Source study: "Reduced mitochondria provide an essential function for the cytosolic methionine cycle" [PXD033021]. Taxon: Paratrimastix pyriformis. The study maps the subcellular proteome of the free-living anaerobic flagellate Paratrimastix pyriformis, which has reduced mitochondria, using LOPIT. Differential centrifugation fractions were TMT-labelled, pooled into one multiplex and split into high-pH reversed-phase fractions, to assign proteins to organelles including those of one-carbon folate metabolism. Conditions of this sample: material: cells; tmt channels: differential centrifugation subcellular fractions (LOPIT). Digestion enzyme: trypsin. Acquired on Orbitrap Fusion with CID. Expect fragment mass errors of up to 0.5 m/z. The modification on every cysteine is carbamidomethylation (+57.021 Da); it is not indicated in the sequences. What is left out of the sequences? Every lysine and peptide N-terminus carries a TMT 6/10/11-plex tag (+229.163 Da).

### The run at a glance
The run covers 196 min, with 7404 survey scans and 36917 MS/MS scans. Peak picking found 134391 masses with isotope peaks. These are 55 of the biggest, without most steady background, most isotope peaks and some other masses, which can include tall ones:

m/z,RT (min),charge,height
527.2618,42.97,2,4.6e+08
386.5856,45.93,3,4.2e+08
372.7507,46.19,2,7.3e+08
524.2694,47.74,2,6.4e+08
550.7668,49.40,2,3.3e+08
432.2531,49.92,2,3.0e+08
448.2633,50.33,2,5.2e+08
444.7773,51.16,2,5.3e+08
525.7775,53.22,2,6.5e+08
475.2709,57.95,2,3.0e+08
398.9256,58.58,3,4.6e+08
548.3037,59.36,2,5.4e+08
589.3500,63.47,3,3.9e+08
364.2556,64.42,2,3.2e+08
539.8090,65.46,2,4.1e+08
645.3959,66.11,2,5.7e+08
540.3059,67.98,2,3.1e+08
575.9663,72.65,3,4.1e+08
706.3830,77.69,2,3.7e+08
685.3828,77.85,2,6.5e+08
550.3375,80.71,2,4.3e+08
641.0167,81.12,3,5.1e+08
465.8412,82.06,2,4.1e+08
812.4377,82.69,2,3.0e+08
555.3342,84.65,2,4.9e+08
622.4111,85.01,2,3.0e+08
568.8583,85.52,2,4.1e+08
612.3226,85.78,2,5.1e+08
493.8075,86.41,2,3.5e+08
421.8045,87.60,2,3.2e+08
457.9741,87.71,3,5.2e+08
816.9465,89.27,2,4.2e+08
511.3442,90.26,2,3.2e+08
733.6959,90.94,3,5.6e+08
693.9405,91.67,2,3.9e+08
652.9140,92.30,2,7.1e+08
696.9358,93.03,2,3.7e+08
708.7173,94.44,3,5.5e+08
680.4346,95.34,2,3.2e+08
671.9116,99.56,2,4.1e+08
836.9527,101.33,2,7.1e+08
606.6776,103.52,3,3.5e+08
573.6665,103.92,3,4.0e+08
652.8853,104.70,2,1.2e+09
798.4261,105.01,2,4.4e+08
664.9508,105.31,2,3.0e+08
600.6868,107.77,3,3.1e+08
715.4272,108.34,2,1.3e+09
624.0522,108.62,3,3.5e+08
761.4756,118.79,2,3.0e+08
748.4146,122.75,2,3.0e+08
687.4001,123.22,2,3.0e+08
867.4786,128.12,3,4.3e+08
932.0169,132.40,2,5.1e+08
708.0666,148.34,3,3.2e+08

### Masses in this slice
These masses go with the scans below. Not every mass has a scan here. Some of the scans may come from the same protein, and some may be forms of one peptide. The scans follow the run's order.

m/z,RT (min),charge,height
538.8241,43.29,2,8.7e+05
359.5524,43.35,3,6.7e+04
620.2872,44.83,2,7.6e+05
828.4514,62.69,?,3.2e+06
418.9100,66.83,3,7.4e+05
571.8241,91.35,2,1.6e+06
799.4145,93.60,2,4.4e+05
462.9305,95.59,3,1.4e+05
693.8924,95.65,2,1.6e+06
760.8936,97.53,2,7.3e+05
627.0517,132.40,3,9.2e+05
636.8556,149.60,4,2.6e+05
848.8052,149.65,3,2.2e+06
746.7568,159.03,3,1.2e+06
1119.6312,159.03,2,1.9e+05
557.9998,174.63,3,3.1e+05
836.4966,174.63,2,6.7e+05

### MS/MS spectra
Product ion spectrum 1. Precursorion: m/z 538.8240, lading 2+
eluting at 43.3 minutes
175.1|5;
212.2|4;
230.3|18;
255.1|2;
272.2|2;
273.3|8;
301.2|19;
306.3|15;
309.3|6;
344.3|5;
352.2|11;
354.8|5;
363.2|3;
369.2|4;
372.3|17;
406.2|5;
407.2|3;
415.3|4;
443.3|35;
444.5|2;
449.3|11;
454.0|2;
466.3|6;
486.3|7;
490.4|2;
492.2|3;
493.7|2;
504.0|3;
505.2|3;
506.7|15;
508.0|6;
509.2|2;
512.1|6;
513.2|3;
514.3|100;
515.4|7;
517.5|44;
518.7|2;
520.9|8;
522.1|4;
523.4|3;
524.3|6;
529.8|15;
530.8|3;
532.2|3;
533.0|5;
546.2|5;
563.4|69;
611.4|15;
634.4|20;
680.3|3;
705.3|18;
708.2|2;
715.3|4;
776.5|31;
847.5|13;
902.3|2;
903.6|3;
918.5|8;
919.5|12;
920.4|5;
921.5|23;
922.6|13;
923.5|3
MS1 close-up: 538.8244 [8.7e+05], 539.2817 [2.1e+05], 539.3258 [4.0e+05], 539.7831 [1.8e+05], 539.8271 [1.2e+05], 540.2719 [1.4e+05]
First choice: AAAAPPPPR
Estimated confidence: 99%
Source protein: Sister chromatid cohesion protein PDS5 B-B (PAPYR_274, A0ABQ8UVB2)
Labelled peaks: y1 = 175.1 | y2-17 = 255.1 | y2 = 272.2 | a1 = 273.3 | b1 = 301.2 | a2 = 344.3 | y3-17 = 352.2 | y3 = 369.2 | b2 = 372.3 | a3 = 415.3 | b3 = 443.3 | y4-17 = 449.3 | y4 = 466.3 | a4 = 486.3 | b4 = 514.3 | b4 M+1 = 515.4 | prec-18^2+ = 529.8 | y5 = 563.4 | b5 = 611.4 | y6 = 634.4 | y7 = 705.3 | y8 = 776.5

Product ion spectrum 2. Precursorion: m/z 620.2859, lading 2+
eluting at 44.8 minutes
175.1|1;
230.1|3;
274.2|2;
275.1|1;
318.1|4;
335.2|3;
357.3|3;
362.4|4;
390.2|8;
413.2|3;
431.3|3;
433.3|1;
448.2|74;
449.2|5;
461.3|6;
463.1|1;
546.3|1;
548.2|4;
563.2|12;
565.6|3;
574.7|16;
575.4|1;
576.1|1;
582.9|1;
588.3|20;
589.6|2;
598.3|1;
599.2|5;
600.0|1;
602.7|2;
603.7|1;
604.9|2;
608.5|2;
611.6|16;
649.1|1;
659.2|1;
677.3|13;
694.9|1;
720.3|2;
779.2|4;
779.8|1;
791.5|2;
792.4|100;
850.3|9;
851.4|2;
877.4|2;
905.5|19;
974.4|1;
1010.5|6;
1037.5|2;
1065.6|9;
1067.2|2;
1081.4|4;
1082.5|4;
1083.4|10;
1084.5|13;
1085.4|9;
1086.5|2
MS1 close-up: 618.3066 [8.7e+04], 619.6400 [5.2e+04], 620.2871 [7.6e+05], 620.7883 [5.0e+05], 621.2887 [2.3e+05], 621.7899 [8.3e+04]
First choice: CASEDLCR
Estimated confidence: 99%
Source protein: SET domain-containing protein (PAPYR_6478, A0ABQ8UF85)
Labelled peaks: y2-17 = 318.1 | y2 = 335.2 | a1 = 362.4 | b1 = 390.2 | y3-17 = 431.3 | y3 = 448.2 | y3 M+1 = 449.2 | b2 = 461.3 | b3 = 548.2 | y4 = 563.2 | prec-18^2+ = 611.6 | b4 = 677.3 | y6 = 779.2 | b5 = 792.4 | y7 = 850.3 | y7 M+1 = 851.4 | b6 = 905.5 | a7 = 1037.5 | b7 = 1065.6

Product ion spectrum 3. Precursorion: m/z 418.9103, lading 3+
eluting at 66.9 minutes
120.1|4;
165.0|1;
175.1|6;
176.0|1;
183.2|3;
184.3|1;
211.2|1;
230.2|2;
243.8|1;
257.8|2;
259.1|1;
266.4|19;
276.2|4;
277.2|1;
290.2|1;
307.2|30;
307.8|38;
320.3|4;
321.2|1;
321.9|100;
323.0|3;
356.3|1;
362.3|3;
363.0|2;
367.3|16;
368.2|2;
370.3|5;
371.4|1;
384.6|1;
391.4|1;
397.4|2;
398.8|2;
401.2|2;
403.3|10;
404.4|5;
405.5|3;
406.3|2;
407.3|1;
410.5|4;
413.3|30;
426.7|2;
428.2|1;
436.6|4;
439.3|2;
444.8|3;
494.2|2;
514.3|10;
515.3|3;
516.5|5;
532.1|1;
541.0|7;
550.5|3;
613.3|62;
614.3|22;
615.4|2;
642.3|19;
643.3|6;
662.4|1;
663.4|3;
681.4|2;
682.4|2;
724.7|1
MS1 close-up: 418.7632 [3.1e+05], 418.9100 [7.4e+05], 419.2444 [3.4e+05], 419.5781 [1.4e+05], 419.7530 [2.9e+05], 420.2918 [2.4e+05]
First choice: HFQPLLDR
Estimated confidence: 99%
Source protein: Sister chromatid cohesion protein PDS5 B-B (PAPYR_274, A0ABQ8UVB2)
Labelled peaks: immonium F = 120.1 | y1 = 175.1 | y5^2+ = 307.2 | b3^2+ = 321.9 | b1 = 367.3 | b1 M+1 = 368.2 | b4^2+ = 370.3 | y3 = 403.3 | prec-18^3+ = 413.3 | y7^2+ = 444.8 | b2 = 514.3 | b2 M+1 = 515.3 | y4 = 516.5 | b7^2+ = 541.0 | y5 = 613.3 | b3 = 642.3 | b3 M+1 = 643.3

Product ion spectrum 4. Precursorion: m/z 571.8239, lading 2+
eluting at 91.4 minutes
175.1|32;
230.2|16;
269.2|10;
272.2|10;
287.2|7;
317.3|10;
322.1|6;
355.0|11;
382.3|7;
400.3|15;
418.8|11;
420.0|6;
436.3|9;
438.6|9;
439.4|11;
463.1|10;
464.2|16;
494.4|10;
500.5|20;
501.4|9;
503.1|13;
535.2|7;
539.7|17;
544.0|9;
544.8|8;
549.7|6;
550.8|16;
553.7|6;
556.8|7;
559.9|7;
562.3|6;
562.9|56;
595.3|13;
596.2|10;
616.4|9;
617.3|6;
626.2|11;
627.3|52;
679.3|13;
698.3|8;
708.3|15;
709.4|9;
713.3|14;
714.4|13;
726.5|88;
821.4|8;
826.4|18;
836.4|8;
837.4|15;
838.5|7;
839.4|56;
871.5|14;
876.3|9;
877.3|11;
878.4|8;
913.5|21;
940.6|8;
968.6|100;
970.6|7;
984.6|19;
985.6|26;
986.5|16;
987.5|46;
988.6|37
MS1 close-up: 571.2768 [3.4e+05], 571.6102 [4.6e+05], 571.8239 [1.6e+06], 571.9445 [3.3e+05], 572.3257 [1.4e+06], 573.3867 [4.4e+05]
First choice: SFYVLER
Estimated confidence: 99%
Source protein: Sister chromatid cohesion protein PDS5 B-B (PAPYR_274, A0ABQ8UVB2)
Labelled peaks: y1 = 175.1 | y2-17 = 287.2 | b1 = 317.3 | a2 = 436.3 | b2 = 464.2 | prec-18^2+ = 562.9 | b3 = 627.3 | y5 = 679.3 | a4 = 698.3 | b4-18 = 708.3 | b4-18 M+1 = 709.4 | b4 = 726.5 | b5-18 = 821.4 | y6 = 826.4 | b5 = 839.4 | a6 = 940.6 | b6 = 968.6

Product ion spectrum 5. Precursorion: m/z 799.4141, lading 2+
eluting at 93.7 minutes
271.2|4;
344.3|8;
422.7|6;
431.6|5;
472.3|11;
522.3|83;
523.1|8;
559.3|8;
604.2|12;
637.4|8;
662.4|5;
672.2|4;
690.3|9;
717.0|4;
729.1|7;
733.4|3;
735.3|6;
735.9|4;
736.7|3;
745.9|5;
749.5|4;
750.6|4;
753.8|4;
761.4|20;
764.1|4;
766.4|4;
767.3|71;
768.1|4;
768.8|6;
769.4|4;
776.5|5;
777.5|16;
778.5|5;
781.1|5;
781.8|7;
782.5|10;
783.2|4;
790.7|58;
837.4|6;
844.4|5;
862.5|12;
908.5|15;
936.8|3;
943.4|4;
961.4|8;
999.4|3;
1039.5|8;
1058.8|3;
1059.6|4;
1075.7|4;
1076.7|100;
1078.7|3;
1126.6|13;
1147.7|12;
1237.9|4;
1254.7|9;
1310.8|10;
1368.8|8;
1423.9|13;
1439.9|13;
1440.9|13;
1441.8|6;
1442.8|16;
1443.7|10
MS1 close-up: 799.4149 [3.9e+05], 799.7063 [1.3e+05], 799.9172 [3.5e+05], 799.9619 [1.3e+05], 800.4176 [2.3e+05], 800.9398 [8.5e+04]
First choice: NQSMATVDAYLR
Estimated confidence: 99%
Source protein: Sister chromatid cohesion protein PDS5 B-B (PAPYR_274, A0ABQ8UVB2)
Labelled peaks: y2-17 = 271.2 | b1 = 344.3 | b2 = 472.3 | y4 = 522.3 | y4 M+1 = 523.1 | b3 = 559.3 | y5 = 637.4 | a4 = 662.4 | b4 = 690.3 | a5 = 733.4 | b5 = 761.4 | prec-18^2+ = 790.7 | b6-18 = 844.4 | b6 = 862.5 | y8 = 908.5 | y9 = 1039.5 | b8-17 = 1059.6 | b8 = 1076.7 | y10 = 1126.6 | b9 = 1147.7 | y11 = 1254.7 | b10 = 1310.8 | b11 = 1423.9

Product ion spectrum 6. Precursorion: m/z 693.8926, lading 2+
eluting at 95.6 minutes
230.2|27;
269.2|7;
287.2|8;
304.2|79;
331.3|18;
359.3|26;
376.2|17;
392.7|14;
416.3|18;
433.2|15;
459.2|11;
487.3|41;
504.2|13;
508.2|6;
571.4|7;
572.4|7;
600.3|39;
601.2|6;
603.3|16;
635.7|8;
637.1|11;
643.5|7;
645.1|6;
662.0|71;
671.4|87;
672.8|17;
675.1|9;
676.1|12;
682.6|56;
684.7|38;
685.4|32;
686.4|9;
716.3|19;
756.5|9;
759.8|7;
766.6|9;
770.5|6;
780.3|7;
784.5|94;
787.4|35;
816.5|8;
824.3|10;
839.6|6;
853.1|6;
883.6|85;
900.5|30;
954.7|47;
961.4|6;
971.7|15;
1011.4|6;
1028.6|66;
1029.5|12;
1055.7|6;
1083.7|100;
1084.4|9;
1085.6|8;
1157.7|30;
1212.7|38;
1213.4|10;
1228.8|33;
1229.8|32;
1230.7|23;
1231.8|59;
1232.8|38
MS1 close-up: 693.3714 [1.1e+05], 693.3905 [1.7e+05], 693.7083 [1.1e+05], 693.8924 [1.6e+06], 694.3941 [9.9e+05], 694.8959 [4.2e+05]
First choice: EGALALVAEER
Estimated confidence: 99%
Source protein: Sister chromatid cohesion protein PDS5 B-B (PAPYR_274, A0ABQ8UVB2)
Labelled peaks: y2-17 = 287.2 | y2 = 304.2 | a1 = 331.3 | b1 = 359.3 | b2 = 416.3 | y3 = 433.2 | a3 = 459.2 | b3 = 487.3 | y4 = 504.2 | b4 = 600.3 | b4 M+1 = 601.2 | y5 = 603.3 | a5 = 643.5 | b5 = 671.4 | prec-18^2+ = 684.7 | y6 = 716.3 | a6 = 756.5 | b6-18 = 766.6 | y7-17 = 770.5 | b6 = 784.5 | y7 = 787.4 | b7 = 883.6 | y8 = 900.5 | b8 = 954.7 | y9 = 971.7 | y10 = 1028.6 | y10 M+1 = 1029.5 | a9 = 1055.7 | b9 = 1083.7 | b10 = 1212.7

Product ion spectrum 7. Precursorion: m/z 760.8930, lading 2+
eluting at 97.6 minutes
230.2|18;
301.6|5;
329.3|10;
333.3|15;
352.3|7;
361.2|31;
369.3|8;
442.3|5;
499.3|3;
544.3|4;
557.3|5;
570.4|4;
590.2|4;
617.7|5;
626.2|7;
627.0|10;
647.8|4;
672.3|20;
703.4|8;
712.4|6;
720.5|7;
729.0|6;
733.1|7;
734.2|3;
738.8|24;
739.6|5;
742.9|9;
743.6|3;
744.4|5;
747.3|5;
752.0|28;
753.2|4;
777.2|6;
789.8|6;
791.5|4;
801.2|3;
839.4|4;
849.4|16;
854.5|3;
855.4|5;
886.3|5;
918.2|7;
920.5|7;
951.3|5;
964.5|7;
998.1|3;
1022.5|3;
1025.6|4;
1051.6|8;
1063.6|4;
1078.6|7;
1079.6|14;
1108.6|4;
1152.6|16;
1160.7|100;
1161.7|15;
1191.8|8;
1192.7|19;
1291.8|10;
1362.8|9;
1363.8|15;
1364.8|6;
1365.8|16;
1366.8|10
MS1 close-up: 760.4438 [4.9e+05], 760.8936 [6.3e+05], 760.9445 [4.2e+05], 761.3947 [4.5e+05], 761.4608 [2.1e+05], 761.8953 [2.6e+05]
First choice: MPVYEAMTPPR
Estimated confidence: 99%
Source protein: Sister chromatid cohesion protein PDS5 B-B (PAPYR_274, A0ABQ8UVB2)
Labelled peaks: a1 = 333.3 | y3-17 = 352.3 | b1 = 361.2 | y3 = 369.3 | b3 = 557.3 | y6 = 672.3 | b4-17 = 703.4 | b4 = 720.5 | prec-18^2+ = 752.0 | b5 = 849.4 | b6 = 920.5 | y8 = 964.5 | b7 = 1051.6 | y9 = 1063.6 | b8 = 1152.6 | y10 = 1160.7 | y10 M+1 = 1161.7

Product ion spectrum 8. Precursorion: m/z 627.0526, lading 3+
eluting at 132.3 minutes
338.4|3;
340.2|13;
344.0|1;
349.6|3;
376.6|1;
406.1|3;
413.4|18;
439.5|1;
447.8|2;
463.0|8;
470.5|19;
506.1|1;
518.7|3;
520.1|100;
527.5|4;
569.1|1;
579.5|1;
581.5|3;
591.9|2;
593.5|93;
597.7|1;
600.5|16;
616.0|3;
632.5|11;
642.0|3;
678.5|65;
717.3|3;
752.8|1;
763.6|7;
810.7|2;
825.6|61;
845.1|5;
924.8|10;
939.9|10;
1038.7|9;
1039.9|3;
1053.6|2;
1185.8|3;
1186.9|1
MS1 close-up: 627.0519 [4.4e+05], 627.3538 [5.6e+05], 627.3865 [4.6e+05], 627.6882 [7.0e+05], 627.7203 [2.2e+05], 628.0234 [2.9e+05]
First choice: LDGALLGPLGGPAAAK
Estimated confidence: 65%
Source protein: Sister chromatid cohesion protein PDS5 B-B (PAPYR_274, A0ABQ8UVB2), if the peptide is right
Labelled peaks: nothing assigned

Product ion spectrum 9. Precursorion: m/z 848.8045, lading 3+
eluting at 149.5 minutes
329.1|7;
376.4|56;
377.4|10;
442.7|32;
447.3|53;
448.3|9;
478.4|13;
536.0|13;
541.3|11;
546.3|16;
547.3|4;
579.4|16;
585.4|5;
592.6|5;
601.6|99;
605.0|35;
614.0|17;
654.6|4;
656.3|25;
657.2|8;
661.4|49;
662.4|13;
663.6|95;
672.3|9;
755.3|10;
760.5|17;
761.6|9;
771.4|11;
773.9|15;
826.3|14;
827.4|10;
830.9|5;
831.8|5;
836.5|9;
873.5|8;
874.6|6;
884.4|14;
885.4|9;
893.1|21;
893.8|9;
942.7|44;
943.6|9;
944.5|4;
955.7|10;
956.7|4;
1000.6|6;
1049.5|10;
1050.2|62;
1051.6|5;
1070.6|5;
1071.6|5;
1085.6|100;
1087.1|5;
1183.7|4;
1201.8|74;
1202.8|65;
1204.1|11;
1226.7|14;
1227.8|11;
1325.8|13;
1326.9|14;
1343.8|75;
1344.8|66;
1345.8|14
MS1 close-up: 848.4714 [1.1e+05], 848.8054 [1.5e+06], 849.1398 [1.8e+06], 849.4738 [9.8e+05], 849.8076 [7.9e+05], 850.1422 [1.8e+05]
First choice: LLEEGLADSSVPCALVDVAK
Estimated confidence: 99%
Source protein: SET domain-containing protein (PAPYR_6478, A0ABQ8UF85)
Labelled peaks: y1 = 376.4 | y1 M+1 = 377.4 | y2 = 447.3 | y2 M+1 = 448.3 | b7^2+ = 478.4 | b8^2+ = 536.0 | y3 = 546.3 | y3 M+1 = 547.3 | b9^2+ = 579.4 | b3 = 585.4 | y9^2+ = 601.6 | b10-18^2+ = 614.0 | y4 = 661.4 | y4 M+1 = 662.4 | b11-18^2+ = 663.6 | b11^2+ = 672.3 | y5 = 760.5 | y5 M+1 = 761.6 | b5 = 771.4 | y14^2+ = 830.9 | b14^2+ = 836.5 | y6 = 873.5 | b6 or b15-18^2+ = 884.4 | b15^2+ = 893.1 | b16^2+ = 942.7 | b7 = 955.7 | b7 M+1 = 956.7 | b18^2+ = 1049.5 | b8 = 1070.6 | b19^2+ = 1085.6 | y9-18 = 1183.7 | y9 = 1201.8 | y9 M+1 = 1202.8 | b10-18 = 1226.7 | b10-18 M+1 = 1227.8 | b11-18 = 1325.8 | b11 = 1343.8 | b11 M+1 = 1344.8

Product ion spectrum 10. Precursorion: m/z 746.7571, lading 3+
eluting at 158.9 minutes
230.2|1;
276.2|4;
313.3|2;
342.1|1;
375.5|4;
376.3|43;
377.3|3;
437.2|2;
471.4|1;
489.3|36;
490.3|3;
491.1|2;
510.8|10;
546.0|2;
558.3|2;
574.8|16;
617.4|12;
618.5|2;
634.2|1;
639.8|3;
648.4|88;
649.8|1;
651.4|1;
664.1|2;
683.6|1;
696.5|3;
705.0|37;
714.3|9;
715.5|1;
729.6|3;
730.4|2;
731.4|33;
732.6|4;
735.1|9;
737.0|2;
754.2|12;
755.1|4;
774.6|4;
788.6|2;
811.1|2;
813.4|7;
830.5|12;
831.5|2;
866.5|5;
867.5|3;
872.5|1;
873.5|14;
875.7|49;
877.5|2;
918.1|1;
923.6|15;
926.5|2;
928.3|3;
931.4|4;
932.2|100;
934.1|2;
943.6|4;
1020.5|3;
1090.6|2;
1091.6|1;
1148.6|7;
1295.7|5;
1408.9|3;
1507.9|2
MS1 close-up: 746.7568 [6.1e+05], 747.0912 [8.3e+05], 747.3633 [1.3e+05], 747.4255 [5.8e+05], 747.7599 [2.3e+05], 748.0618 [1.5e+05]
First choice: AEQSEVFQFLVNQLK
Estimated confidence: 99%
Source protein: Sister chromatid cohesion protein PDS5 B-B (PAPYR_274, A0ABQ8UVB2)
Labelled peaks: y1 = 376.3 | y1 M+1 = 377.3 | y2 = 489.3 | y2 M+1 = 490.3 | b7^2+ = 510.8 | y7^2+ = 546.0 | b8^2+ = 574.8 | y3 = 617.4 | y3 M+1 = 618.5 | b9^2+ = 648.4 | b10^2+ = 705.0 | y4-17 = 714.3 | y4 = 731.4 | y4 M+1 = 732.6 | b11^2+ = 754.2 | b5 = 774.6 | y5-17 = 813.4 | y5 = 830.5 | y5 M+1 = 831.5 | b13-18^2+ = 866.5 | b6 = 873.5 | b13^2+ = 875.7 | b14^2+ = 932.2 | y6 = 943.6 | b7 = 1020.5 | b8 = 1148.6 | b9 = 1295.7 | b10 = 1408.9 | b11 = 1507.9

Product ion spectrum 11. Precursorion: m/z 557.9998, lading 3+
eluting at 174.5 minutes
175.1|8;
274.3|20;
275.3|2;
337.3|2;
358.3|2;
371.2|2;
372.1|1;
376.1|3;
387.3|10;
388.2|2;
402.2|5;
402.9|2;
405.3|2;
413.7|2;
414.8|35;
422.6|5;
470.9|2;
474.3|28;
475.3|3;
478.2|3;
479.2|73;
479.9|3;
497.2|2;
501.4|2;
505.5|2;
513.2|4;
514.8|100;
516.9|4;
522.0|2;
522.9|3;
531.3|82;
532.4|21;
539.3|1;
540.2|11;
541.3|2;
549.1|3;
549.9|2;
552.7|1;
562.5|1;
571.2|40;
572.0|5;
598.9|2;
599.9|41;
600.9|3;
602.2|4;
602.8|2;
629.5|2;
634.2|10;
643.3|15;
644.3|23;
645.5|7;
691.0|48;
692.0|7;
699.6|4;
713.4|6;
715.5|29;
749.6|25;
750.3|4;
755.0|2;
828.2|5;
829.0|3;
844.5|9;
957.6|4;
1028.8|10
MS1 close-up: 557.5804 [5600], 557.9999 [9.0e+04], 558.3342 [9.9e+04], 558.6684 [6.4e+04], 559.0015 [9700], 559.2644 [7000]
First choice: AAETLLEAIGSLVR
Estimated confidence: 99%
Source protein: Sister chromatid cohesion protein PDS5 B-B (PAPYR_274, A0ABQ8UVB2)
Labelled peaks: y1 = 175.1 | y2 = 274.3 | y3 = 387.3 | y3 M+1 = 388.2 | b6^2+ = 414.8 | y4 = 474.3 | y4 M+1 = 475.3 | y9^2+ or b7^2+ = 479.2 | b8^2+ = 514.8 | y5 = 531.3 | y5 M+1 = 532.4 | b9^2+ = 571.2 | b10^2+ = 599.9 | b11-18^2+ = 634.2 | b11^2+ = 643.3 | y6 = 644.3 | y6 M+1 = 645.5 | b12-18^2+ = 691.0 | b5 or y7 = 715.5 | b13^2+ = 749.6 | y8 = 844.5

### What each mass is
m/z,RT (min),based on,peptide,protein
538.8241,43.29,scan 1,AAAAPPPPR,Sister chromatid cohesion protein PDS5 B-B (A0ABQ8UVB2)
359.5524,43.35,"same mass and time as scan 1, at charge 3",AAAAPPPPR,Sister chromatid cohesion protein PDS5 B-B (A0ABQ8UVB2)
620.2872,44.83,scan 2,CASEDLCR,SET domain-containing protein (A0ABQ8UF85)
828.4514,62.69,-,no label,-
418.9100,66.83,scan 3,HFQPLLDR,Sister chromatid cohesion protein PDS5 B-B (A0ABQ8UVB2)
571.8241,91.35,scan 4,SFYVLER,Sister chromatid cohesion protein PDS5 B-B (A0ABQ8UVB2)
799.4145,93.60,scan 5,NQSMATVDAYLR,Sister chromatid cohesion protein PDS5 B-B (A0ABQ8UVB2)
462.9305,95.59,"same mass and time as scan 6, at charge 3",EGALALVAEER,Sister chromatid cohesion protein PDS5 B-B (A0ABQ8UVB2)
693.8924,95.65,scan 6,EGALALVAEER,Sister chromatid cohesion protein PDS5 B-B (A0ABQ8UVB2)
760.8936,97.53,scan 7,MPVYEAMTPPR,Sister chromatid cohesion protein PDS5 B-B (A0ABQ8UVB2)
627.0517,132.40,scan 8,LDGALLGPLGGPAAAK (uncertain),"Sister chromatid cohesion protein PDS5 B-B (A0ABQ8UVB2), if the peptide is right"
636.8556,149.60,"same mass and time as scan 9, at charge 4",LLEEGLADSSVPCALVDVAK,SET domain-containing protein (A0ABQ8UF85)
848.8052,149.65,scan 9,LLEEGLADSSVPCALVDVAK,SET domain-containing protein (A0ABQ8UF85)
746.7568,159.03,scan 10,AEQSEVFQFLVNQLK,Sister chromatid cohesion protein PDS5 B-B (A0ABQ8UVB2)
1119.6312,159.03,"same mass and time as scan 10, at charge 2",AEQSEVFQFLVNQLK,Sister chromatid cohesion protein PDS5 B-B (A0ABQ8UVB2)
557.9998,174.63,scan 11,AAETLLEAIGSLVR,Sister chromatid cohesion protein PDS5 B-B (A0ABQ8UVB2)
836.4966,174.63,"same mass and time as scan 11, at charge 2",AAETLLEAIGSLVR,Sister chromatid cohesion protein PDS5 B-B (A0ABQ8UVB2)

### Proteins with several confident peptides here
- Scans 1, 3, 4, 5, 6, 7, 10 and 11: 8 peptides of Sister chromatid cohesion protein PDS5 B-B (PAPYR_274, A0ABQ8UVB2). These scans cover residues 86-100, 113-119, 446-464, 493-504, 785-798, 1302-1312 and 1759-1767 of its 1947 residues. Scan 8 may belong here too.
- Scans 2 and 9: 2 peptides of SET domain-containing protein (PAPYR_6478, A0ABQ8UF85). These scans cover residues 75-94 and 211-218 of its 681 residues.